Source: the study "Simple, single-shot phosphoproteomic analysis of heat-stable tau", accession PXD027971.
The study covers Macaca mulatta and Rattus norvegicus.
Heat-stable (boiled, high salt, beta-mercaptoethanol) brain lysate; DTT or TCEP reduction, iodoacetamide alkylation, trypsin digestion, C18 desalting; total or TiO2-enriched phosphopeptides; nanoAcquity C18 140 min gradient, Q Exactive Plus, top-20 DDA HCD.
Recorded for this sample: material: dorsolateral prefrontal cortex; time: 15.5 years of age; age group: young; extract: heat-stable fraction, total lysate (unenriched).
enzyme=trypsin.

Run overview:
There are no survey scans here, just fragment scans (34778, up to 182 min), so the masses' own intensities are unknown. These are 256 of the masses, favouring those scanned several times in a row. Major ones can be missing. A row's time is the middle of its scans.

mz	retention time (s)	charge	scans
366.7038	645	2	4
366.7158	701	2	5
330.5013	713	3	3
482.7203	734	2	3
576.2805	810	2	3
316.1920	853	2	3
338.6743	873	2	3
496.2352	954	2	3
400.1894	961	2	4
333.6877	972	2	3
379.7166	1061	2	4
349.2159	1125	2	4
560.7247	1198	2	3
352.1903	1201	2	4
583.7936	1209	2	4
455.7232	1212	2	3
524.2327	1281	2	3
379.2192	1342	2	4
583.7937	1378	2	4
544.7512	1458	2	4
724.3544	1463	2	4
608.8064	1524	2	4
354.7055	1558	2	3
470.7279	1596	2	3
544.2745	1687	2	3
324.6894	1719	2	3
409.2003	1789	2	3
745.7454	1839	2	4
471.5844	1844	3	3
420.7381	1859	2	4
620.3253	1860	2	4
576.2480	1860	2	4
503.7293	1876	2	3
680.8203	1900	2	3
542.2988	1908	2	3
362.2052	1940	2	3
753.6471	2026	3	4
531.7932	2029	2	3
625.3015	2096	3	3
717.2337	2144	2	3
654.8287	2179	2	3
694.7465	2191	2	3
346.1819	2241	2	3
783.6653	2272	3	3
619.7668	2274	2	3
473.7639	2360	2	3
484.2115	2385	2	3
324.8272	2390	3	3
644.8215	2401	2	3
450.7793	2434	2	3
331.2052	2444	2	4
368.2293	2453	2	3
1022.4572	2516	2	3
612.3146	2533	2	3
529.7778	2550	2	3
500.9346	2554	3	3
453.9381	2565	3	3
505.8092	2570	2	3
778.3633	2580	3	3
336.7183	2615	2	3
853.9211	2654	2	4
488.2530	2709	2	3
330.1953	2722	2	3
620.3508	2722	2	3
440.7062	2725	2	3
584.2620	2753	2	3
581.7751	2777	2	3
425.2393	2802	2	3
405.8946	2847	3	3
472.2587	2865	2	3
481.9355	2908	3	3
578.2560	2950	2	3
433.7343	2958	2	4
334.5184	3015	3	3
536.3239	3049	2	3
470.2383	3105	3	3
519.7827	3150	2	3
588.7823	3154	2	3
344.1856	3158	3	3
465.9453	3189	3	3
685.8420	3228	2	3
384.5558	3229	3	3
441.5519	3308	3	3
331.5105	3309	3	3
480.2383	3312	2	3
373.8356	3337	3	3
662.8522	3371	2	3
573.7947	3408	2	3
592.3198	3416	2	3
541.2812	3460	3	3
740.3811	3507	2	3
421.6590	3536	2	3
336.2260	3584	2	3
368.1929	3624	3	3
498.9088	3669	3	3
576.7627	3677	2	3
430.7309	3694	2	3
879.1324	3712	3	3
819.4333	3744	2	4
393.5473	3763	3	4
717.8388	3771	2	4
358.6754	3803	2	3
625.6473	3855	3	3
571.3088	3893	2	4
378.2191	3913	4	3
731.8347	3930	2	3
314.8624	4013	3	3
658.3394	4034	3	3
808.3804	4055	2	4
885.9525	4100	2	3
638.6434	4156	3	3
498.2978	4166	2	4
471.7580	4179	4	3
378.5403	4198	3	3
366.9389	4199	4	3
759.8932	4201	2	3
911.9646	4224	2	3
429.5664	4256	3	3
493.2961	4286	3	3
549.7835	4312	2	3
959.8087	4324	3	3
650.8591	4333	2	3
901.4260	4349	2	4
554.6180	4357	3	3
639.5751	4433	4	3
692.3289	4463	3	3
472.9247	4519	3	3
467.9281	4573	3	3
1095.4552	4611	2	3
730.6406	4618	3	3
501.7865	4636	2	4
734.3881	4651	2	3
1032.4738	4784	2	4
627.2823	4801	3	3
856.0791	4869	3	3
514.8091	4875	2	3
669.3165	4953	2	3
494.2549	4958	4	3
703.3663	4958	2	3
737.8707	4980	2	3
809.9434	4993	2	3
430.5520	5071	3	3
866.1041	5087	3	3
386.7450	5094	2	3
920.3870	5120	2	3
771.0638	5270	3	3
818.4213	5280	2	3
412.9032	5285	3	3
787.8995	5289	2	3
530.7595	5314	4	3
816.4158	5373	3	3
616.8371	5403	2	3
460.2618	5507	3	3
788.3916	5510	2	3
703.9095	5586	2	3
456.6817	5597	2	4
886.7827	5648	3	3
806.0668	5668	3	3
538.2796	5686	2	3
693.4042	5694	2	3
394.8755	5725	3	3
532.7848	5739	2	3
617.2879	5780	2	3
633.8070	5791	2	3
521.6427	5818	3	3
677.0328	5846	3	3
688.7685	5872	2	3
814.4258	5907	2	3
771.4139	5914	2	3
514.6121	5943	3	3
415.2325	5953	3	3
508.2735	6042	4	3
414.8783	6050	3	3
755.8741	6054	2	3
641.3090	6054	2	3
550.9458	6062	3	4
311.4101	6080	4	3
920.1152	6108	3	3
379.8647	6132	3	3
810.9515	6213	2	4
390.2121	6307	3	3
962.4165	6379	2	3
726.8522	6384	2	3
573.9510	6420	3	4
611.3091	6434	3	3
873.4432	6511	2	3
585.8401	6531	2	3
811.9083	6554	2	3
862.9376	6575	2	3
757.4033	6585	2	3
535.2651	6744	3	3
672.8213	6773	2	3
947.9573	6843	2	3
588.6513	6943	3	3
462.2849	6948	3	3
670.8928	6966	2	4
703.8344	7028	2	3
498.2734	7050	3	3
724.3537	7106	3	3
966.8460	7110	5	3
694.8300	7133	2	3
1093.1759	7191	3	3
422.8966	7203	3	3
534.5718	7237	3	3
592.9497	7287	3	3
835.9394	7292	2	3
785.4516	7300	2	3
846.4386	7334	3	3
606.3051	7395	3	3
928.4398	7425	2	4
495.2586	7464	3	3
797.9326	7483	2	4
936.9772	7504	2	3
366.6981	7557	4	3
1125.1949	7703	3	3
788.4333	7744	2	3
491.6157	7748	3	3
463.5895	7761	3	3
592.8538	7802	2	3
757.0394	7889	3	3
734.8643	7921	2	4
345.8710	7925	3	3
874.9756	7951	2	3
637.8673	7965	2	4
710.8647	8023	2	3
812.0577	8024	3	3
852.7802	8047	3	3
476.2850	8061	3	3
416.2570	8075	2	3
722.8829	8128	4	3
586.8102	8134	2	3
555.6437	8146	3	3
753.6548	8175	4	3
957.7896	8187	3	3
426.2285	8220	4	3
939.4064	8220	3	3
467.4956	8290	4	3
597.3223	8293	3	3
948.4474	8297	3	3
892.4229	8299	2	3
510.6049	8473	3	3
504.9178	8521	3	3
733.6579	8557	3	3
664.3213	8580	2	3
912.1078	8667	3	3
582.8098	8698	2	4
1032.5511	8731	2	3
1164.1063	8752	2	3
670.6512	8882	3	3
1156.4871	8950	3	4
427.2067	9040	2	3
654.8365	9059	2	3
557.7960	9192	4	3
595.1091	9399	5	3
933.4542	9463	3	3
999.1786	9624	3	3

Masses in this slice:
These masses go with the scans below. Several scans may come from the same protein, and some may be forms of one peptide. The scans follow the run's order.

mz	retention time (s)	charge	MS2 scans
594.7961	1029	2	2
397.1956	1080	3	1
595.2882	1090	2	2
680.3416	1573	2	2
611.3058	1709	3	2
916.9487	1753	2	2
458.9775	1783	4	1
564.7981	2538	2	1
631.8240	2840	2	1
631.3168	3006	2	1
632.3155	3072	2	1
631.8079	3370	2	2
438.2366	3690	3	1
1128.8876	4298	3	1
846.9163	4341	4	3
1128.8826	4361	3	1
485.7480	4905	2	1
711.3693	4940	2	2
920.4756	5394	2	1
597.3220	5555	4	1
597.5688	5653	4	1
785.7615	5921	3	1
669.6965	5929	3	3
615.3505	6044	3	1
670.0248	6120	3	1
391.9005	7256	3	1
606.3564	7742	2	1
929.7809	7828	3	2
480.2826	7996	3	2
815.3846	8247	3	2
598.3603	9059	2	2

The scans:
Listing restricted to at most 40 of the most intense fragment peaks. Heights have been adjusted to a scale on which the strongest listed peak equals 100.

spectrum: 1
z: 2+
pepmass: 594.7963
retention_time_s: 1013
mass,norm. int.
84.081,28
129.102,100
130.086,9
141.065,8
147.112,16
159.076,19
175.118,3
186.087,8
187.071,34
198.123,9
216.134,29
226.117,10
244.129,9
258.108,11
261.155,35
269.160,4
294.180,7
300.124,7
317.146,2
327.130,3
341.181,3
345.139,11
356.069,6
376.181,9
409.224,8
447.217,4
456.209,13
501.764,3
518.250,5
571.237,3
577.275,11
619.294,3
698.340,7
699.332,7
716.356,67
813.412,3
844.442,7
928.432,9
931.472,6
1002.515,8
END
Call: GEASKPTAADNK
How sure: 99%
Source protein: Microtubule associated protein 6 (MAP6, A0A5F8AFI8)
Assigned peaks: y1-H2O at 129.102 | y7 at 716.356 | y2 at 261.155 | b2 at 187.071 | SK internal at 216.134 | imm K-NH3 at 84.081 | a2 at 159.076 | y1 at 147.112 | b5-NH3 at 456.209 | b3 at 258.108 | b4 at 345.139 | y1-NH3 at 130.086 | y3 at 376.181 | y2-NH3 at 244.129 | SK-H2O internal at 198.123 | b10 at 928.432 | y10 at 1002.515 | y8 at 844.442 | y7-NH3 at 699.332 | y7-H2O at 698.340 | y9 at 931.472 | y5 at 518.250 | y4 at 447.217 | PTAA internal at 341.181 | y6 at 619.294 | b9 at 813.412 | b4-H2O at 327.130 | y10++ at 501.764 | a4 at 317.146

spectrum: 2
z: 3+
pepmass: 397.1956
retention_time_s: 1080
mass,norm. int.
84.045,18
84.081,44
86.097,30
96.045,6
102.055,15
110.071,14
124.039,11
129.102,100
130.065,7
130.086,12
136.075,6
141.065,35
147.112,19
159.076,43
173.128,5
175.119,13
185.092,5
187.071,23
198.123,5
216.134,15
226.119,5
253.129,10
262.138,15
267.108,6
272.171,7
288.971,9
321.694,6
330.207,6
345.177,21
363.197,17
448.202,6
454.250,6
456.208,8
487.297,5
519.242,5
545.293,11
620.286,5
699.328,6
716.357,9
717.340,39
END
Compared with scan 1, the neutral mass is about 0.99 Da heavier. Shared peaks include that scan's b2 and y1. Moved by the same mass: scan 1's y2 to 262.138, y4 to 448.202, y5 to 519.242, y6 to 620.286, y7 to 717.340.
Call: GEASKPTAADN[Deamidated]K
How sure: 99%
Source protein: Microtubule associated protein 6 (MAP6, A0A5F8AFI8)
Assigned peaks: y1-H2O at 129.102 | imm K-NH3 at 84.081 | a2 at 159.076 | y7 at 717.340 | b2 at 187.071 | y1 at 147.112 | imm E-H2O at 84.045 | y2 at 262.138 | imm E at 102.055 | y1-NH3 at 130.086 | b5-NH3 at 456.208 | y4 at 448.202 | y7-H2O at 699.328 | y5 at 519.242 | y6 at 620.286

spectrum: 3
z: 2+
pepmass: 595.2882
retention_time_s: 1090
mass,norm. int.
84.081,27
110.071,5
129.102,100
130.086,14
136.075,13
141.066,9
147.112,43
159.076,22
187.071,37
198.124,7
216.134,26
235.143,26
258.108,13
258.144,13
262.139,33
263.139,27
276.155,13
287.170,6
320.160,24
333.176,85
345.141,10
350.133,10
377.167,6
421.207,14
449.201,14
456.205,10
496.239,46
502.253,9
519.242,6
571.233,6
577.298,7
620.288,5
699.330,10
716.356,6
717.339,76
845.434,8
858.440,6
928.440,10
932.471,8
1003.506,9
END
The same neutral mass as scan 2, at another charge and at about the same time. Recurring here: that scan's b2, y1, y2, y5, y6 and y7.
Call: GEASKPTAADN[Deamidated]K
How sure: 99%
Source protein: Microtubule associated protein 6 (MAP6, A0A5F8AFI8)
Assigned peaks: y1-H2O at 129.102 | y7 at 717.339 | y1 at 147.112 | b2 at 187.071 | y2 at 262.139 | imm K-NH3 at 84.081 | SK internal at 216.134 | a2 at 159.076 | y1-NH3 at 130.086 | b3 at 258.108 | b5-NH3 at 456.205 | b4 at 345.141 | y7-H2O at 699.330 | b10 at 928.440 | y10 at 1003.506 | y10++ at 502.253 | y9 at 932.471 | y8 at 845.434 | SK-H2O internal at 198.124 | y3 at 377.167 | ASK internal at 287.170 | y5 at 519.242 | PTAADN[Deamidated] internal at 571.233 | y6 at 620.288

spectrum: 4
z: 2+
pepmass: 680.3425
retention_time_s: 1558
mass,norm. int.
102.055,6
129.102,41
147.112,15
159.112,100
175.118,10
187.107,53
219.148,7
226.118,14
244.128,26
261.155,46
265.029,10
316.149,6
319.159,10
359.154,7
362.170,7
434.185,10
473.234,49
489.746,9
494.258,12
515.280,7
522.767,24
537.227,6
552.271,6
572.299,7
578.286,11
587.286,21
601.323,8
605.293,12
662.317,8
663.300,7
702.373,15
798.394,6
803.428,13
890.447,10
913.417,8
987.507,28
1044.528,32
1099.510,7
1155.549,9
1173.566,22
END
Call: SVEGPSTTKPDNK
How sure: 99%
Source protein: Microtubule associated protein 6 (MAP6, A0A5F8AFI8)
Assigned peaks: a2 at 159.112 | b2 at 187.107 | y4 at 473.234 | y2 at 261.155 | y1-H2O at 129.102 | y10 at 1044.528 | y9 at 987.507 | y2-NH3 at 244.128 | y10++ at 522.767 | y11 at 1173.566 | y11++ at 587.286 | y1 at 147.112 | y6 at 702.373 | y7 at 803.428 | y9++ at 494.258 | y11-H2O++ at 578.286 | y8 at 890.447 | y11-H2O at 1155.549 | y5 at 601.323 | b11 at 1099.510 | y3-NH3 at 359.154 | PSTTK internal at 515.280 | imm E at 102.055 | b3 at 316.149

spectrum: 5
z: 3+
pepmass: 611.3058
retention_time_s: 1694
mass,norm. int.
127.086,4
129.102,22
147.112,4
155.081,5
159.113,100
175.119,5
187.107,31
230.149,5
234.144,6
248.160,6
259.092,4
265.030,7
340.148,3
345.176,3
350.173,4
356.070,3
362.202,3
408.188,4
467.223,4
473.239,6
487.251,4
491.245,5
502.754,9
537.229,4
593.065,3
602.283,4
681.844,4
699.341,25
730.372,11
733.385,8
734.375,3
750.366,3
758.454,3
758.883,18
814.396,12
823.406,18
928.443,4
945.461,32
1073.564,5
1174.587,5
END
Against scan 4, this peptide measures about 472.23 Da heavier. Recurring here: scan 4's b2 and y1. Moved by the same mass, divided by the ion's charge: that scan's y2 to 733.385 (y6 here), y4 to 945.461 (y8 here), y5 to 1073.564 (y9 here), y9++ to 730.372 (y13++ here), y10++ to 758.883 (y14++ here).
Call: SVEGPSTTKPDNKEQSK
How sure: 99%
Source protein: Microtubule associated protein 6 (MAP6, A0A5F8AFI8)
Assigned peaks: a2 at 159.113 | y8 at 945.461 | b2 at 187.107 | y1-H2O at 129.102 | y15++ at 823.406 | y14++ at 758.883 | y15-H2O++ at 814.396 | y13++ at 730.372 | y6 at 733.385 | y8++ at 473.239 | y2 at 234.144 | TK internal at 230.149 | y9 at 1073.564 | GP internal at 155.081 | y4 at 491.245 | y1 at 147.112 | y8-NH3 at 928.443 | GP-CO internal at 127.086 | y12++ at 681.844 | y14-NH3++ at 750.366 | y3-NH3 at 345.176 | y3 at 362.202

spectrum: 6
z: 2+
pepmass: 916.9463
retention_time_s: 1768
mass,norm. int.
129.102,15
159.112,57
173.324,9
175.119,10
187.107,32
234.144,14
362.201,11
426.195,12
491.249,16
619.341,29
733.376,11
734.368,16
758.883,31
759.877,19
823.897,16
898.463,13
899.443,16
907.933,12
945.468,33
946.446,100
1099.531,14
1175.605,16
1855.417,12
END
Compared with scan 5, this peptide measures about 0.98 Da heavier. The peaks in common include that scan's b2, y2, y3 and y4. Shifted by that mass, divided by the ion's charge: scan 5's y6 to 734.368, y8 to 946.446, y15++ to 823.897.
Call: SVEGPSTTKPDN[Deamidated]KEQSK
How sure: 98%
Source protein: Microtubule associated protein 6 (MAP6, A0A5F8AFI8)
Assigned peaks: y8 at 946.446 | a2 at 159.112 | b2 at 187.107 | y5 at 619.341 | y10 at 1175.605 | y15++ at 823.897 | y6 at 734.368 | y4 at 491.249 | y1-H2O at 129.102 | y2 at 234.144 | b11 at 1099.531 | prec-H2O++ at 907.933 | y3 at 362.201

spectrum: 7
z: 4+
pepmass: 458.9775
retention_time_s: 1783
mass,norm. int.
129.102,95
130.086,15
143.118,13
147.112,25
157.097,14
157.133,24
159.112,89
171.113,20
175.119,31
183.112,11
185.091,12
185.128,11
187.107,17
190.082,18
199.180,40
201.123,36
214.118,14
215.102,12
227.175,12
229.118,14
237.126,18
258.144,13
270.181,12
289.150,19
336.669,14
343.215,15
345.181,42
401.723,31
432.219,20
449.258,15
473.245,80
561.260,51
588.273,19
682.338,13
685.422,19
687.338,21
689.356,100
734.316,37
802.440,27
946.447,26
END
Call: SVEGPSTTKPDNKEQ[Deamidated]SK
How sure: 35%
Runners-up: SVEGPSTTKPDN[Deamidated]KEQSK [30%]
The peaks do not settle the modification site.
Source protein: Microtubule associated protein 6 (MAP6, A0A5F8AFI8), if the peptide is right
Assigned peaks, taking the likeliest candidate: y1-H2O at 129.102 | a2 at 159.112 | y3-H2O at 345.181 | y8 at 946.447 | y1 at 147.112 | b2 at 187.107 | y1-NH3 at 130.086 | y12++ at 682.338

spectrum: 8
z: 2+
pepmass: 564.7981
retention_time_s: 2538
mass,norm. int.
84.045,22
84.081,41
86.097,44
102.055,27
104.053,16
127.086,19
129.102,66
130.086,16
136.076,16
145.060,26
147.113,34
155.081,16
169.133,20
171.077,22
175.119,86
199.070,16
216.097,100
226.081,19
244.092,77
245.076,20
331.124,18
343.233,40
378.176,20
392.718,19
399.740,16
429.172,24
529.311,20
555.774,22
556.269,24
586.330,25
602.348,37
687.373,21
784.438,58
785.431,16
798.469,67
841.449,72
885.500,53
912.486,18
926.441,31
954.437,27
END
Call: NESPVTSAPVK
How sure: 99%
Source protein: Microtubule associated protein 6 (MAP6, A0A5F8AFI8)
Assigned peaks: a2 at 216.097 | b2 at 244.092 | y8 at 798.469 | y1-H2O at 129.102 | y9 at 885.500 | imm K-NH3 at 84.081 | y3 at 343.233 | y6 at 602.348 | y1 at 147.113 | imm E at 102.055 | imm E-H2O at 84.045 | b2-H2O at 226.081 | b3 at 331.124 | y1-NH3 at 130.086 | y8++ at 399.740

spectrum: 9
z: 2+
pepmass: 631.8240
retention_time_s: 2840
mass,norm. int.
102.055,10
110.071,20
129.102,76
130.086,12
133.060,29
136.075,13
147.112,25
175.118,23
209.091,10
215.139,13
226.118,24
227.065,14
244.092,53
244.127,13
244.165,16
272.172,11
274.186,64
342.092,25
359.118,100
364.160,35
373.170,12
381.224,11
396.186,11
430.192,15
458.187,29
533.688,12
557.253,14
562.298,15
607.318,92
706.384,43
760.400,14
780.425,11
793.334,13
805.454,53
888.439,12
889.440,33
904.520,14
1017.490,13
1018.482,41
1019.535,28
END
Call: DQDVVVPEHPK
How sure: 99%
Source protein: a variant or close relative of Microtubule associated protein 6 (MAP6, A0A5F8AFI8)
Assigned peaks: b3 at 359.118 | y5 at 607.318 | y1-H2O at 129.102 | y7 at 805.454 | b2 at 244.092 | y6 at 706.384 | PEH internal at 364.160 | b4 at 458.187 | y1 at 147.112 | b3-NH3 at 342.092 | imm H at 110.071 | y2 at 244.165 | a4 at 430.192 | y8 at 904.520 | b5 at 557.253 | b2-NH3 at 227.065 | y1-NH3 at 130.086 | y3 at 381.224 | imm E at 102.055

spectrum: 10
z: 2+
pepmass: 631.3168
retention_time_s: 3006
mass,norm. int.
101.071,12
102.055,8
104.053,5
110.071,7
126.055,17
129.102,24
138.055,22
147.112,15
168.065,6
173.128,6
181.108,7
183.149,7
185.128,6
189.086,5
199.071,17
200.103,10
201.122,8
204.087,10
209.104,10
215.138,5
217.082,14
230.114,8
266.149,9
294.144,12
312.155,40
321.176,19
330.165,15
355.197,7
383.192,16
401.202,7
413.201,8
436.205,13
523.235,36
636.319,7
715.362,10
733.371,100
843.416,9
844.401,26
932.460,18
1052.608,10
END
Call: ESLAQPISDSSK
How sure: 99%
Source protein: Microtubule associated protein 6 (MAP6, A0A5F8AFI8)
Assigned peaks: y7 at 733.371 | b3-H2O at 312.155 | y5 at 523.235 | y8-NH3 at 844.401 | y1-H2O at 129.102 | y3 at 321.176 | y9 at 932.460 | b2-H2O at 199.071 | b4-H2O at 383.192 | b3 at 330.165 | y1 at 147.112 | b2 at 217.082 | y4 at 436.205 | imm Q at 101.071 | AQ internal at 200.103 | y7-H2O at 715.362 | y8-H2O at 843.416 | a1 at 102.055 | PISD internal at 413.201 | SL internal at 201.122 | b4 at 401.202 | y6 at 636.319 | SL-CO internal at 173.128 | LA internal at 185.128 | a2 at 189.086

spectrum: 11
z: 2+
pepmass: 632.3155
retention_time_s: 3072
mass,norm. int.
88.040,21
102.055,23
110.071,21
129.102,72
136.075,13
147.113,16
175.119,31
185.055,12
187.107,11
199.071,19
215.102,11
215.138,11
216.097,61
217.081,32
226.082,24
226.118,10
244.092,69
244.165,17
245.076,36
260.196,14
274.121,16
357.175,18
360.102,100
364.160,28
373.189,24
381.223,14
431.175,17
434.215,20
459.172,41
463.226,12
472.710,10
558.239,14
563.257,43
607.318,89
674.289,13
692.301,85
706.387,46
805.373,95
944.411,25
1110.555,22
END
Against scan 9, the neutral mass is about 0.98 Da heavier. The peaks in common include scan 9's y1, y2, y3, y5 and y6. Shifted by that mass: that scan's b2 to 245.076, b3 to 360.102, b4 to 459.172, b5 to 558.239.
Call: DQ[Deamidated]DVVVPEHPK
How sure: 98%
Source protein: a variant or close relative of Microtubule associated protein 6 (MAP6, A0A5F8AFI8)
Assigned peaks: b3 at 360.102 | y5 at 607.318 | y1-H2O at 129.102 | y6 at 706.387 | b4 at 459.172 | b2 at 245.076 | a2 at 217.081 | PEH internal at 364.160 | imm E at 102.055 | imm H at 110.071 | a1 at 88.040 | a4 at 431.175 | y2 at 244.165 | y1 at 147.113 | y3 at 381.223 | b5 at 558.239 | VPEH internal at 463.226

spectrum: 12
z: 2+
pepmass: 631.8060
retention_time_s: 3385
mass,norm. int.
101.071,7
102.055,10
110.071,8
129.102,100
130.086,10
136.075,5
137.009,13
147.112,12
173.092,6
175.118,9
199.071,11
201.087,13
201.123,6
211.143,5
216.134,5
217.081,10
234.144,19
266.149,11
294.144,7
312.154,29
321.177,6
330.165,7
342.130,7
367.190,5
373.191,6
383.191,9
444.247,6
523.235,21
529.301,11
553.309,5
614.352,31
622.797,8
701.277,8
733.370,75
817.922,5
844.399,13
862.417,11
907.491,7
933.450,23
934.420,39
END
Against scan 10, the neutral mass is about 0.98 Da heavier. Shared peaks include that scan's b2, b3, y1, y3, y5 and y7. Shifted by that mass: that scan's y9 to 933.450.
Call: ESLAQ[Deamidated]PISDSSK
How sure: 99%
Source protein: Microtubule associated protein 6 (MAP6, A0A5F8AFI8)
Assigned peaks: y1-H2O at 129.102 | y7 at 733.370 | b3-H2O at 312.154 | y9 at 933.450 | y5 at 523.235 | y2 at 234.144 | y8-H2O at 844.399 | AQ[Deamidated] internal at 201.087 | y1 at 147.112 | y8 at 862.417 | b2-H2O at 199.071 | y1-NH3 at 130.086 | a1 at 102.055 | b2 at 217.081 | b4-H2O at 383.191 | prec-H2O++ at 622.797 | b3 at 330.165 | y3 at 321.177 | SL internal at 201.123 | AQ[Deamidated]-CO internal at 173.092 | y2-H2O at 216.134 | PI internal at 211.143 | y7++ at 367.190

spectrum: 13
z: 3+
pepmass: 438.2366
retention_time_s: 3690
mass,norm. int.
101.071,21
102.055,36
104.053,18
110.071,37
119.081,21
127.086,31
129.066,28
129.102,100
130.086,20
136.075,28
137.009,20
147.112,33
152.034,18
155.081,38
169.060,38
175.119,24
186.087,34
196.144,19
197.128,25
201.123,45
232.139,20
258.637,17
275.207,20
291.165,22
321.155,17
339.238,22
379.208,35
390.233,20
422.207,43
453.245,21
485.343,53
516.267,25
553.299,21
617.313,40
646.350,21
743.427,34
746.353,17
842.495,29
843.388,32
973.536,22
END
Call: GQGPMVQ[Deamidated]EPLKK
How sure: 98%
Source protein: Microtubule associated protein 6 (MAP6, A0A5F8AFI8)
Assigned peaks: y1-H2O at 129.102 | y4 at 485.343 | b2-NH3 at 169.060 | imm E at 102.055 | y6 at 743.427 | b2 at 186.087 | y1 at 147.112 | y7 at 842.495 | PLK internal at 339.238 | y8 at 973.536 | imm Q at 101.071 | y1-NH3 at 130.086 | y2 at 275.207 | imm M at 104.053

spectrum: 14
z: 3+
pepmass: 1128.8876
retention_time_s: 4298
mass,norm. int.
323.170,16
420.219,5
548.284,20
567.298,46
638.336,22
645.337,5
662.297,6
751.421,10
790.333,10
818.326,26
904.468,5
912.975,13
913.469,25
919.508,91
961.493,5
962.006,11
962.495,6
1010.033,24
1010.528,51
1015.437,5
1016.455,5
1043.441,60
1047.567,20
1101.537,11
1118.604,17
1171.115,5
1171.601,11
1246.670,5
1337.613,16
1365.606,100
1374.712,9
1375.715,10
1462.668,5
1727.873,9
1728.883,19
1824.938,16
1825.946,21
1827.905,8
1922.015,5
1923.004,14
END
Call: YSEATEHPGAPPQPPPPQQQQAQPALAPHSAR at M+1
How sure: 85%
Source protein: Microtubule associated protein 6 (MAP6, A0A5F8AFI8)
Assigned peaks: b13 at 1365.606 | y9 at 919.508 | b10 at 1043.441 | y19++ 13C at 1010.528 | y5 at 567.298 | b7 at 818.326 | y17++ 13C at 913.469 | y19++ at 1010.033 | y6 at 638.336 | y17 13C at 1825.946 | PPPQQ internal at 548.284 | y10 at 1047.567 | y16 13C at 1728.883 | y11 at 1118.604 | y17 at 1824.938 | PPQ internal at 323.170 | a13 at 1337.613 | y18 13C at 1923.004 | y17++ at 912.975 | y13 13C at 1375.715 | y7 at 751.421 | a7 at 790.333 | y13 at 1374.712 | y16 at 1727.873 | y12 at 1246.670 | y18 at 1922.015 | y22++ at 1171.115 | y17-NH3++ at 904.468 | b14 at 1462.668 | PPPPQQ internal at 645.337 | y18++ at 961.493

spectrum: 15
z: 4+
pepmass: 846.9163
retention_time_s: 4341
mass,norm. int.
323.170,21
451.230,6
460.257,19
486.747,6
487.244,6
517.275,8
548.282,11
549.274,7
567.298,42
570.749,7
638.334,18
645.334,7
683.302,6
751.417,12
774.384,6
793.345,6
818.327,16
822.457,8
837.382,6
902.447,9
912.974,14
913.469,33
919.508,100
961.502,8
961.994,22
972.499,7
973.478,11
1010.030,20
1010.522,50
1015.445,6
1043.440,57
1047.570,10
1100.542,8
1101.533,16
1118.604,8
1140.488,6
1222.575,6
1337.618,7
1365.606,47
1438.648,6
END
Call: YSEATEHPGAPPQPPPPQQQQAQPALAPHSAR at M+1
How sure: 20%
Runners-up: YSEATEHPGAPPQPPPPQQ[Deamidated]QQAQPALAPHSAR [15%]; YSEATEHPGAPPQPPPPQQQ[Deamidated]QAQPALAPHSAR [15%]; YSEATEHPGAPPQPPPPQQQQ[Deamidated]AQPALAPHSAR [15%]
Source protein: Microtubule associated protein 6 (MAP6, A0A5F8AFI8), if the peptide is right
Assigned peaks, taking the likeliest candidate: y9 at 919.508 | b10 at 1043.440 | b13 at 1365.606 | y5 at 567.298 | y17++ 13C at 913.469 | PPQ internal at 323.170 | y19++ at 1010.030 | y9++ at 460.257 | y6 at 638.334 | b7 at 818.327 | y17++ at 912.974 | y7 at 751.417 | PPPQQ internal at 548.282 | y10 at 1047.570 | y18++ at 961.502 | y11 at 1118.604 | PPQPP internal at 517.275 | y8 at 822.457 | b11++ at 570.749 | PPPPQQ internal at 645.334 | a10 at 1015.445 | b13++ at 683.302 | PPQQ internal at 451.230 | b11 at 1140.488

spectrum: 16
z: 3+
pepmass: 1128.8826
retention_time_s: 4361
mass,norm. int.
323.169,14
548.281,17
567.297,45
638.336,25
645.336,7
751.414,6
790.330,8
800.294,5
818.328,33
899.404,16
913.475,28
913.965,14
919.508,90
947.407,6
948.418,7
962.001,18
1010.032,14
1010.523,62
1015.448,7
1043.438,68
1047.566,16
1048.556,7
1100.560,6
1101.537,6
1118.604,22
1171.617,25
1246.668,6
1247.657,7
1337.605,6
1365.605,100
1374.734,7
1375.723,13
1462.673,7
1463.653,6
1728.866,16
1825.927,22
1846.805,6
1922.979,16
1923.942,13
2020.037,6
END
Call: YSEATEHPGAPPQPPPPQQ[Deamidated]QQAQPALAPHSAR
How sure: 30%
Runners-up: YSEATEHPGAPPQPPPPQ[Deamidated]QQQAQPALAPHSAR [25%]; YSEATEHPGAPPQPPPPQQQ[Deamidated]QAQPALAPHSAR [20%]; YSEATEHPGAPPQPPPPQQQQ[Deamidated]AQPALAPHSAR [15%]
The peaks do not settle the modification site.
Source protein: Microtubule associated protein 6 (MAP6, A0A5F8AFI8)
Assigned peaks, taking the likeliest candidate: b13 at 1365.605 | y9 at 919.508 | b10 at 1043.438 | y19++ at 1010.523 | y5 at 567.297 | b7 at 818.328 | y17++ at 913.475 | y22++ at 1171.617 | y6 at 638.336 | y11 at 1118.604 | y17 at 1825.927 | y18++ at 962.001 | PGAPPQ internal at 548.281 | y16 at 1728.866 | y10 at 1047.566 | y18 at 1922.979 | PPQ internal at 323.169 | a7 at 790.330 | a10 at 1015.448 | b14 at 1462.673 | y13 at 1374.734 | a13 at 1337.605 | y7 at 751.414 | y12 at 1246.668 | y19 at 2020.037

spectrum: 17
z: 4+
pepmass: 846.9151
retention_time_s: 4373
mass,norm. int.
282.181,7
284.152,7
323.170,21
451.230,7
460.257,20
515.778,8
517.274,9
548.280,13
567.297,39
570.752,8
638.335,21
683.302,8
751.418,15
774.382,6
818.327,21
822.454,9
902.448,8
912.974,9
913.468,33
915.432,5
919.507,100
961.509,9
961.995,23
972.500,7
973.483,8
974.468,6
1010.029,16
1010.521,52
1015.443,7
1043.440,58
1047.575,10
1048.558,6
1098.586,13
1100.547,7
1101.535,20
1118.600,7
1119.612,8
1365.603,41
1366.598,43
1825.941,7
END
Call: YSEATEHPGAPPQPPPPQQ[Deamidated]QQAQPALAPHSAR
How sure: 20%
Runners-up: YSEATEHPGAPPQPPPPQQQQ[Deamidated]AQPALAPHSAR [20%]; YSEATEHPGAPPQPPPPQQQ[Deamidated]QAQPALAPHSAR [20%]; YSEATEHPGAPPQPPPPQ[Deamidated]QQQAQPALAPHSAR [20%]
The peaks do not settle the modification site.
Source protein: Microtubule associated protein 6 (MAP6, A0A5F8AFI8)
Assigned peaks, taking the likeliest candidate: y9 at 919.507 | b10 at 1043.440 | y19++ at 1010.521 | b13 13C at 1366.598 | b13 at 1365.603 | y5 at 567.297 | y17++ at 913.468 | y18++ at 961.995 | PPQ internal at 323.170 | y6 at 638.335 | b7 at 818.327 | y9++ at 460.257 | y7 at 751.418 | PGAPPQ internal at 548.280 | y10 at 1047.575 | PPQPP internal at 517.274 | y8 at 822.454 | b11++ at 570.752 | y10-NH3++ at 515.778 | b13++ at 683.302 | y11 13C at 1119.612 | a10 at 1015.443 | y11 at 1118.600 | y17 at 1825.941 | PAL internal at 282.181 | y5++ at 284.152

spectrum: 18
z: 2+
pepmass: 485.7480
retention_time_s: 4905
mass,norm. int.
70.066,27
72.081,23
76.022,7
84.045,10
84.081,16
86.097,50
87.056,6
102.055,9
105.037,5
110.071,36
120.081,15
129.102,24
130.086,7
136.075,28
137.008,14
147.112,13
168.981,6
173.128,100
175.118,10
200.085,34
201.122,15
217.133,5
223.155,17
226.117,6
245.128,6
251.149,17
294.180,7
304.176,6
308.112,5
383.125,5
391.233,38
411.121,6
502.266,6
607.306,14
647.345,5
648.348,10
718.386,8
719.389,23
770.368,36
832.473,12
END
Call: SLYSEPFK
How sure: 99%
Source protein: Microtubule associated protein 6 (MAP6, A0A5F8AFI8)
Assigned peaks: a2 at 173.128 | imm L/I at 86.097 | y3 at 391.233 | y6 at 770.368 | imm Y at 136.075 | imm P at 70.066 | y1-H2O at 129.102 | imm K-NH3 at 84.081 | b2 at 201.122 | imm F at 120.081 | y5 at 607.306 | y1 at 147.112 | imm E-H2O at 84.045 | imm E at 102.055 | y1-NH3 at 130.086 | y2 at 294.180 | PF internal at 245.128 | y4-H2O at 502.266 | PF-CO internal at 217.133

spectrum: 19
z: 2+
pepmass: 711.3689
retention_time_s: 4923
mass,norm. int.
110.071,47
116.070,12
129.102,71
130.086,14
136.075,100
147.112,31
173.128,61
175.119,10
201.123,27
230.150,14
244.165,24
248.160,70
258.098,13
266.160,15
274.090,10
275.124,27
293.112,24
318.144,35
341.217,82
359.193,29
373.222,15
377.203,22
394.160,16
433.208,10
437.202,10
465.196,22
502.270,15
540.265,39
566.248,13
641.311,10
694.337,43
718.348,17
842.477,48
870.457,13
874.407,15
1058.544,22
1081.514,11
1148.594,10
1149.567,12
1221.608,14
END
Against scan 18, the neutral mass is about 451.24 Da heavier. Shared peaks include that scan's b2 and y1. Moved by the same mass: that scan's y3 to 842.477 (y7 here), y5 to 1058.544 (y9 here), y6 to 1221.608 (y10 here).
Call: SLYSEPFKEPPK
How sure: 99%
Source protein: Microtubule associated protein 6 (MAP6, A0A5F8AFI8)
Assigned peaks: imm Y at 136.075 | y3 at 341.217 | y1-H2O at 129.102 | a2 at 173.128 | y7 at 842.477 | y1 at 147.112 | b2 at 201.123 | y2 at 244.165 | y9 at 1058.544 | PFK internal at 373.222 | y1-NH3 at 130.086 | y10 at 1221.608 | b9 at 1081.514 | b4-H2O at 433.208

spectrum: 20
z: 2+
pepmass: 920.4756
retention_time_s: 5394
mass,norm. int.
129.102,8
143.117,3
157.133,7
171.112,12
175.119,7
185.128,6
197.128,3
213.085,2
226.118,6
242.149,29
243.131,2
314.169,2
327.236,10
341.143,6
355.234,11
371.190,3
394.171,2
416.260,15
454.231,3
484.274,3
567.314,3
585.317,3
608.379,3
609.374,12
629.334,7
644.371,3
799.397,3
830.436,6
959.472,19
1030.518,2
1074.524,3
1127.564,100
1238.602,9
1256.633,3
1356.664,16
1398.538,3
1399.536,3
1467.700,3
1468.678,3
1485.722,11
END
Call: AVAIETQPAQ[Deamidated]GELDAVAR
How sure: 99%
Source protein: Microtubule associated protein 6 (MAP6, A0A5F8AFI8)
Assigned peaks: y11 at 1127.564 | b3 at 242.149 | y9 at 959.472 | y13 at 1356.664 | y4 at 416.260 | b2 at 171.112 | b4 at 355.234 | y14 at 1485.722 | a4 at 327.236 | y12-NH3 at 1238.602 | y1 at 175.119 | AI-CO internal at 157.133 | AI internal at 185.128 | y8 at 830.436 | QP internal at 226.118 | a2 at 143.117 | y6 at 644.371 | b6-H2O at 567.314 | b5 at 484.274 | b6 at 585.317 | y14-NH3 at 1468.678 | y14-H2O at 1467.700 | IE internal at 243.131 | y10 at 1030.518 | AIE internal at 314.169

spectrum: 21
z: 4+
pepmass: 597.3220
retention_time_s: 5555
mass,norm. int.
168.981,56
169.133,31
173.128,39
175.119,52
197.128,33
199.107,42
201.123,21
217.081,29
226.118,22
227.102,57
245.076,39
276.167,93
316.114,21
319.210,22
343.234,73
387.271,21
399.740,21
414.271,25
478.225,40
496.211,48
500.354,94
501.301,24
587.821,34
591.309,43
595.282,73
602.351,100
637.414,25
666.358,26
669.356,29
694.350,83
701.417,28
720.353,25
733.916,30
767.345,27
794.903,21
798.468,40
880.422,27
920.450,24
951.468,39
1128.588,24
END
Relative to scan 8, the neutral mass is about 1257.68 Da heavier. The peaks in common include that scan's y3, y6, y8 and y8++.
Call: DKDHVVPEPLKNESPVTSAPVK
How sure: 99%
Source protein: Microtubule associated protein 6 (MAP6, A0A5F8AFI8)
Assigned peaks: y6 at 602.351 | b6 at 694.350 | b5 at 595.282 | y3 at 343.234 | b2-NH3 at 227.102 | b4 at 496.211 | y8 at 798.468 | VT-CO internal at 173.128 | VP internal at 197.128 | VP-CO internal at 169.133 | y14++ at 733.916 | ES internal at 217.081 | PLKNES internal at 669.356 | y7 at 701.417 | a6 at 666.358 | y4 at 414.271 | y11 at 1128.588 | y5 at 501.301 | b8 at 920.450 | b2-H2O at 226.118 | y8++ at 399.740 | b14++ at 794.903 | VT internal at 201.123

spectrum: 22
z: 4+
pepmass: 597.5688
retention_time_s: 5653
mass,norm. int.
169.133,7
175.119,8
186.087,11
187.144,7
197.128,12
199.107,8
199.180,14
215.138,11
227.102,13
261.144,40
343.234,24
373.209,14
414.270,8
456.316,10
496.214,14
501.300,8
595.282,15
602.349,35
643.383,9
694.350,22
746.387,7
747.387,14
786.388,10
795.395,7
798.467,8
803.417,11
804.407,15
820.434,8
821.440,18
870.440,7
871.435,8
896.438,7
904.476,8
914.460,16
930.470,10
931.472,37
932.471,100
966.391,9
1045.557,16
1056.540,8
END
Relative to scan 21, the neutral mass is about 0.99 Da heavier. The peaks in common include that scan's b4, b5, b6, y3, y4, y5, y6 and y8. Shifted by that mass, divided by the ion's charge: scan 21's b14++ to 795.395.
Call: DKDHVVPEPLKN[Deamidated]ESPVTSAPVK
How sure: 65%
Runners-up: DKDHVVPEPLKNESPVTSAPVK at M+1 [15%]
The 1 Da shift has two readings: isotope or deamidation.
Source protein: Microtubule associated protein 6 (MAP6, A0A5F8AFI8), if the peptide is right
Assigned peaks, taking the likeliest candidate: y6 at 602.349 | y3 at 343.234 | b6 at 694.350 | b5 at 595.282 | b4 at 496.214 | b2-NH3 at 227.102 | b14-H2O++ at 786.388 | y8 at 798.467 | y4 at 414.270 | y5 at 501.300 | b14++ at 795.395

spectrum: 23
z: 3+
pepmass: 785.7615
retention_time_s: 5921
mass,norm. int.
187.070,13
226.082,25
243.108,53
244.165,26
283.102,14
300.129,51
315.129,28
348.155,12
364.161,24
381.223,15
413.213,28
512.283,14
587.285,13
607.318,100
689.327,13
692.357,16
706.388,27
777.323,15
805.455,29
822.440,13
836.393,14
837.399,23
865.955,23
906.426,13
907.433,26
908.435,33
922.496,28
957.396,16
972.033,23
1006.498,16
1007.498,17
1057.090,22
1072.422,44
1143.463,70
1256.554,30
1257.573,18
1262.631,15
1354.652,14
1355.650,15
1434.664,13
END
Compared with scan 9, this peptide measures about 1092.63 Da heavier. Shared peaks include scan 9's y2, y3, y5, y6 and y7.
Call: NQGLVISGPVKDQDVVVPEHPK
How sure: 99%
Source protein: a variant or close relative of Microtubule associated protein 6 (MAP6, A0A5F8AFI8)
Assigned peaks: y5 at 607.318 | b2 at 243.108 | b3 at 300.129 | y7 at 805.455 | b4 at 413.213 | y17++ at 922.496 | y6 at 706.388 | y2 at 244.165 | b2-NH3 at 226.082 | PEH internal at 364.161 | y18++ at 972.033 | y16++ at 865.955 | y20++ at 1057.090 | y3 at 381.223 | y11 at 1262.631 | b5 at 512.283 | b3-NH3 at 283.102 | y15++ at 822.440

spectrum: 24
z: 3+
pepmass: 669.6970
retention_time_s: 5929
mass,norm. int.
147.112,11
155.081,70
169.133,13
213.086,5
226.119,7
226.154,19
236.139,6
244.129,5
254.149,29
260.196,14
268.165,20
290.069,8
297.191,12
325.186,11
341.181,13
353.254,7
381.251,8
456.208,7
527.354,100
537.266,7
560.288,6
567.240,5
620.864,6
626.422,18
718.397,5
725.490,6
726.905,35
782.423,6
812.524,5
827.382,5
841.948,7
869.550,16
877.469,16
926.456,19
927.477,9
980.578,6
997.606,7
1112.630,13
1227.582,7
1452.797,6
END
Call: GPVATEPDKDQGSVVPGLLK
How sure: 99%
Source protein: Microtubule associated protein 6 (MAP6, A0A5F8AFI8)
Assigned peaks: y5 at 527.354 | b2 at 155.081 | y14++ at 726.905 | b3 at 254.149 | PVA internal at 268.165 | a3 at 226.154 | y6 at 626.422 | y17++ at 877.469 | y9 at 869.550 | y2 at 260.196 | y11 at 1112.630 | PDK internal at 341.181 | a4 at 297.191 | y1 at 147.112 | b4 at 325.186 | PGLL internal at 381.251 | y10 at 997.606 | y16++ at 841.948 | PDKD internal at 456.208 | b6-H2O at 537.266 | y12++ at 620.864 | y15-H2O++ at 782.423 | b3-H2O at 236.139 | y14 at 1452.797 | y7 at 725.490 | y10-NH3 at 980.578 | y8 at 812.524 | PD internal at 213.086 | y14-NH3++ at 718.397 | DK internal at 244.129

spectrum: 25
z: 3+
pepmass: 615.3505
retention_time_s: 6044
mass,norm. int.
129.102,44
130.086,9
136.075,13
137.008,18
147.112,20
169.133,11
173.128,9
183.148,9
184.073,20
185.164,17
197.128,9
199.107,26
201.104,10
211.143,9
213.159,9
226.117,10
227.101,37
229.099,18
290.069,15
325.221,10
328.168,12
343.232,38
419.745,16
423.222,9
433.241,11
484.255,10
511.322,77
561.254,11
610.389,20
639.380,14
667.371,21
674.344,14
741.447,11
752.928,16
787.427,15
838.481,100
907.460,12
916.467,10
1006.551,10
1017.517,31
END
Call: IPEPVKN[Deamidated]QVPMVPAPVK
How sure: 55%
Runners-up: IPEPVKNQ[Deamidated]VPMVPAPVK [40%]
The peaks do not settle the modification site.
Source protein: Microtubule associated protein 6 (MAP6, A0A5F8AFI8)
Assigned peaks, taking the likeliest candidate: y8 at 838.481 | y5 at 511.322 | y1-H2O at 129.102 | y3 at 343.232 | PE internal at 227.101 | PE-CO internal at 199.107 | PVKN[Deamidated]QV internal at 667.371 | y1 at 147.112 | y6 at 610.389 | PM internal at 229.099 | y14++ at 752.928 | y8++ at 419.745 | VPM internal at 328.168 | PV-CO internal at 169.133 | y3-H2O at 325.221 | PM-CO internal at 201.104 | b9 at 1006.551 | b2 at 211.143 | PV internal at 197.128 | a2 at 183.148 | PEPV internal at 423.222 | y1-NH3 at 130.086

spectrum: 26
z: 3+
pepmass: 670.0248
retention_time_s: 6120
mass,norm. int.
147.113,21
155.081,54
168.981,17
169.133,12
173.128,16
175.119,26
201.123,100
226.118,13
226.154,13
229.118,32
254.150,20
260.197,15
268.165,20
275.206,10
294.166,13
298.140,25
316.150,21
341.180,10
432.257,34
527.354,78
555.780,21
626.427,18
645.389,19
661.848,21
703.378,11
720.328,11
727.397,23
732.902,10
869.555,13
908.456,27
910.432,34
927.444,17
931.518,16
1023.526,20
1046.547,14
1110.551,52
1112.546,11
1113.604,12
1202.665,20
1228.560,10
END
Relative to scan 24, this peptide measures about 0.98 Da heavier. Shared peaks include that scan's b2, b3, y1, y2, y5 and y6. Shifted by that mass, divided by the ion's charge: scan 24's y11 to 1113.604, y14++ to 727.397.
Call: GPVATEPDKDQ[Deamidated]GSVVPGLLK
How sure: 85%
Source protein: Microtubule associated protein 6 (MAP6, A0A5F8AFI8)
Assigned peaks: y5 at 527.354 | b2 at 155.081 | y14++ at 727.397 | y1 at 147.113 | b3 at 254.150 | PVA internal at 268.165 | y6 at 626.427 | y2 at 260.197 | a3 at 226.154 | y11 at 1113.604 | PDK internal at 341.180

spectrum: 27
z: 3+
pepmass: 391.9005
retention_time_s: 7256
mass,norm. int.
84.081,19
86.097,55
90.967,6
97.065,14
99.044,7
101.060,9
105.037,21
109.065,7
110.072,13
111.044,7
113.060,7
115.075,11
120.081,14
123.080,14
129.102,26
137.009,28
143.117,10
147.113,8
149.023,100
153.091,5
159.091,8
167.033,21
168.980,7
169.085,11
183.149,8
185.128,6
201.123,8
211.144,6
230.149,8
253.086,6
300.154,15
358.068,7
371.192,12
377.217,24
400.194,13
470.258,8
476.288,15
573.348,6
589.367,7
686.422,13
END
Call: ADIAVPLVFTK
How sure: 90%
Source protein: Microtubule associated protein 6 (MAP6, A0A5F8AFI8)
Assigned peaks: imm L/I at 86.097 | y1-H2O at 129.102 | y3-H2O at 377.217 | imm K-NH3 at 84.081 | y4-H2O at 476.288 | b3 at 300.154 | imm F at 120.081 | y6-H2O at 686.422 | b4 at 371.192 | y1 at 147.113 | y2-H2O at 230.149 | b5 at 470.258 | y5-H2O at 589.367

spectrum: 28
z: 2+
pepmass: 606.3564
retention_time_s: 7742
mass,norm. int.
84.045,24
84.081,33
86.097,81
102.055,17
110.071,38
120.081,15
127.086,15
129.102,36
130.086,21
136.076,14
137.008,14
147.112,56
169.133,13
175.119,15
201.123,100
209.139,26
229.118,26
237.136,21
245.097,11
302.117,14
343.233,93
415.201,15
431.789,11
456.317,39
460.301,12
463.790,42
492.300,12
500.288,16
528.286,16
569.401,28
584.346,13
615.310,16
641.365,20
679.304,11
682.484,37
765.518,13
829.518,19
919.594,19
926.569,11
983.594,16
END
Call: DLGPM[Oxidation]ILLPVK
How sure: 99%
Source protein: Microtubule associated protein 6 (MAP6, A0A5F8AFI8)
Assigned peaks: a2 at 201.123 | y3 at 343.233 | imm L/I at 86.097 | y1 at 147.112 | y8++ at 463.790 | y4 at 456.317 | y6 at 682.484 | y1-H2O at 129.102 | imm K-NH3 at 84.081 | y5 at 569.401 | b2 at 229.118 | y1-NH3 at 130.086 | y9-CH4SO at 919.594 | y7 at 829.518 | y9 at 983.594 | LGPM[Oxidation] internal at 415.201 | GPM[Oxidation] internal at 302.117 | PM[Oxidation]ILL internal at 584.346 | y7-CH4SO at 765.518 | y9-CH4SO++ at 460.301 | y9++ at 492.300 | y8-CH4SO++ at 431.789 | y8 at 926.569 | PM[Oxidation] internal at 245.097

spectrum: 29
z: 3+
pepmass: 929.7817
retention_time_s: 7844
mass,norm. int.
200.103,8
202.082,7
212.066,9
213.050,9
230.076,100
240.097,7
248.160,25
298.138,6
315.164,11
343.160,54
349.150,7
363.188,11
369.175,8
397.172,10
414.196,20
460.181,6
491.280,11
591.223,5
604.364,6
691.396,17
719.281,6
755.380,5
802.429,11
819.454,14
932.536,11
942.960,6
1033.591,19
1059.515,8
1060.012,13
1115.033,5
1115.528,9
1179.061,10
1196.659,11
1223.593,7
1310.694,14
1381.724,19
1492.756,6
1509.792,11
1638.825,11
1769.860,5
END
Call: DNLAQQSFNMEQANYTIQSLKDTK
How sure: 99%
Source protein: Charged multivesicular body protein 5 (Chmp5, Q4QQV8, Rattus norvegicus)
Assigned peaks: b2 at 230.076 | b3 at 343.160 | y2 at 248.160 | b4 at 414.196 | y12 at 1381.724 | y9 at 1033.591 | y6 at 691.396 | y7 at 819.454 | y11 at 1310.694 | y18++ 13C at 1060.012 | a3 at 315.164 | y14 at 1638.825 | y13 at 1509.792 | y10 at 1196.659 | y8 at 932.536 | y4 at 491.280 | y7-NH3 at 802.429 | y3 at 363.188 | y20-NH3++ at 1179.061 | b4-NH3 at 397.172 | y19-NH3++ 13C at 1115.528 | b2-NH3 at 213.050 | b2-H2O at 212.066 | y18++ at 1059.515 | AQ internal at 200.103 | a2 at 202.082 | SFN internal at 349.150 | y13-NH3 at 1492.756 | y5 at 604.364 | MEQA internal at 460.181 | y15 at 1769.860 | y19-NH3++ at 1115.033

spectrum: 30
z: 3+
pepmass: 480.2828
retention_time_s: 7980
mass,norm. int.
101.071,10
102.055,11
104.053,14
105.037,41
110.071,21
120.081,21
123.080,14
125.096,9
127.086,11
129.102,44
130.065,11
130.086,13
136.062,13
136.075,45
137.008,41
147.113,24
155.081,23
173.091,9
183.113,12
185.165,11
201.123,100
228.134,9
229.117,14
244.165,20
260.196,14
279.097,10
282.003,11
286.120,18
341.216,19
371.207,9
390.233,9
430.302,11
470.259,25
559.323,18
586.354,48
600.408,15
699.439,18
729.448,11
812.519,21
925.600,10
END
Call: DLGPMILLPVKDK
How sure: 99%
Source protein: Microtubule associated protein 6 (MAP6, A0A5F8AFI8)
Assigned peaks: a2 at 201.123 | y5 at 586.354 | y1-H2O at 129.102 | y1 at 147.113 | y7 at 812.519 | y6-H2O++ at 341.216 | y6 at 699.439 | GPM internal at 286.120 | b2 at 229.117 | imm M at 104.053 | y1-NH3 at 130.086 | y8 at 925.600 | y3 at 390.233

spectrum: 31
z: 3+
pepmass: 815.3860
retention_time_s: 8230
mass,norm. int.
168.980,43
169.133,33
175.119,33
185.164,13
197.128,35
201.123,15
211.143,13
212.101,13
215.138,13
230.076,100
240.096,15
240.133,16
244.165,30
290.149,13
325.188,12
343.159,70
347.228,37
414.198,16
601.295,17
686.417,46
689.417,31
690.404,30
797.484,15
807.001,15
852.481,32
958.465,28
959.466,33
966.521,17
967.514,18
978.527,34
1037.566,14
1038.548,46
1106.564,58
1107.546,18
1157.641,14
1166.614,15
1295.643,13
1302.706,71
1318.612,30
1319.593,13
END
Compared with scan 29, the neutral mass is about 343.19 Da lighter. Shared peaks include that scan's b2, b3 and b4. Moved by the same mass: that scan's y11 to 967.514 (y8 here), y12 to 1038.548 (y9 here), y13 to 1166.614 (y10 here), y14 to 1295.643 (y11 here).
Call: DNLAQQSFNMEQAN[Deamidated]YTIQSLK
How sure: 50%
Runners-up: DNLAQQSFNMEQ[Deamidated]ANYTIQSLK [45%]
The peaks do not settle the modification site.
Source protein: Charged multivesicular body protein 5 (Chmp5, Q4QQV8, Rattus norvegicus)
Assigned peaks, taking the likeliest candidate: b2 at 230.076 | b3 at 343.159 | y9 at 1038.548 | y3 at 347.228 | y7 at 852.481 | y6 at 689.417 | y8 at 967.514 | b4 at 414.198 | y10 at 1166.614 | y11 at 1295.643

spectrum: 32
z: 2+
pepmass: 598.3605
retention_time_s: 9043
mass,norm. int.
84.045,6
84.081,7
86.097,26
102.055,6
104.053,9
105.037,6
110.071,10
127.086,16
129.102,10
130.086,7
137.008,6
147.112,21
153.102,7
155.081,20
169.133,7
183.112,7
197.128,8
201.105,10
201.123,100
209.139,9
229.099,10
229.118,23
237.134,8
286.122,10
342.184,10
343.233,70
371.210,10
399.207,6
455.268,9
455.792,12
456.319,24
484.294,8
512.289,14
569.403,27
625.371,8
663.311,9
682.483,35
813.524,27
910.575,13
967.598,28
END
Relative to scan 28, the neutral mass is about 15.99 Da lighter. Recurring here: scan 28's b2, y1, y3, y4, y5 and y6. Shifted by that mass, divided by the ion's charge: scan 28's y7 to 813.524, y8 to 910.575, y8++ to 455.792, y9 to 967.598.
Call: DLGPMILLPVK
How sure: 99%
Source protein: Microtubule associated protein 6 (MAP6, A0A5F8AFI8)
Assigned peaks: a2 at 201.123 | y3 at 343.233 | y6 at 682.483 | y9 at 967.598 | y5 at 569.403 | y7 at 813.524 | imm L/I at 86.097 | y4 at 456.319 | b2 at 229.118 | y1 at 147.112 | GP internal at 155.081 | GP-CO internal at 127.086 | y8 at 910.575 | y8++ at 455.792 | y1-H2O at 129.102 | PM-CO internal at 201.105 | PM internal at 229.099 | PMI internal at 342.184 | GPM internal at 286.122 | PMIL internal at 455.268 | imm M at 104.053 | PV internal at 197.128 | y1-NH3 at 130.086 | imm K-NH3 at 84.081 | PV-CO internal at 169.133 | LGPM internal at 399.207

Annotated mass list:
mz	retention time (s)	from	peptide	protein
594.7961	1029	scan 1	GEASKPTAADNK	MAP6
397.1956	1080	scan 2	GEASKPTAADN[Deamidated]K	MAP6
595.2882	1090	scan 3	GEASKPTAADN[Deamidated]K	MAP6
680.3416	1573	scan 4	SVEGPSTTKPDNK	MAP6
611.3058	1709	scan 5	SVEGPSTTKPDNKEQSK	MAP6
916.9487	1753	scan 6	SVEGPSTTKPDN[Deamidated]KEQSK	MAP6
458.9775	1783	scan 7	SVEGPSTTKPDNKEQ[Deamidated]SK (only a guess)	MAP6, if the peptide is right
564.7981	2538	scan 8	NESPVTSAPVK	MAP6
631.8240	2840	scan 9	DQDVVVPEHPK	a variant or close relative of MAP6
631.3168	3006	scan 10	ESLAQPISDSSK	MAP6
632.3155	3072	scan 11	DQ[Deamidated]DVVVPEHPK	a variant or close relative of MAP6
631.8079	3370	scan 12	ESLAQ[Deamidated]PISDSSK	MAP6
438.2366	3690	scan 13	GQGPMVQ[Deamidated]EPLKK	MAP6
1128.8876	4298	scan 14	YSEATEHPGAPPQPPPPQQQQAQPALAPHSAR at M+1	MAP6
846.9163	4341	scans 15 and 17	YSEATEHPGAPPQPPPPQQ[Deamidated]QQAQPALAPHSAR (site uncertain)	MAP6
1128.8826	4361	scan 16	YSEATEHPGAPPQPPPPQQ[Deamidated]QQAQPALAPHSAR (site uncertain)	MAP6
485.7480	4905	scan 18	SLYSEPFK	MAP6
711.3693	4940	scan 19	SLYSEPFKEPPK	MAP6
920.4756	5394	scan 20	AVAIETQPAQ[Deamidated]GELDAVAR	MAP6
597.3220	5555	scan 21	DKDHVVPEPLKNESPVTSAPVK	MAP6
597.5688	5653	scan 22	DKDHVVPEPLKN[Deamidated]ESPVTSAPVK (uncertain)	MAP6, if the peptide is right
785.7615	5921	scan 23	NQGLVISGPVKDQDVVVPEHPK	a variant or close relative of MAP6
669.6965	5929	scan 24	GPVATEPDKDQGSVVPGLLK	MAP6
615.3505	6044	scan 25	IPEPVKN[Deamidated]QVPMVPAPVK (site uncertain)	MAP6
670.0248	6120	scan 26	GPVATEPDKDQ[Deamidated]GSVVPGLLK	MAP6
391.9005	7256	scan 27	ADIAVPLVFTK	MAP6
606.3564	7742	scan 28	DLGPM[Oxidation]ILLPVK	MAP6
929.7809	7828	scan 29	DNLAQQSFNMEQANYTIQSLKDTK	Chmp5
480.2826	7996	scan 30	DLGPMILLPVKDK	MAP6
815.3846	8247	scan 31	DNLAQQSFNMEQAN[Deamidated]YTIQSLK (site uncertain)	Chmp5
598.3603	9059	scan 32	DLGPMILLPVK	MAP6

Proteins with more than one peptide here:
- Scans 1, 2, 3, 4, 5, 6, 8, 9, 10, 11, 12, 13, 14, 16, 17, 18, 19, 20, 21, 23, 24, 25, 26, 27, 28, 30 and 32: 18 peptides of Microtubule associated protein 6 (MAP6, A0A5F8AFI8) or of its close relatives. Scans 7, 15 and 22 may belong here too.
- Scans 29 and 31: 2 peptides of Charged multivesicular body protein 5 (Chmp5, Q4QQV8, Rattus norvegicus). These scans cover residues 80-103 of its 219 residues.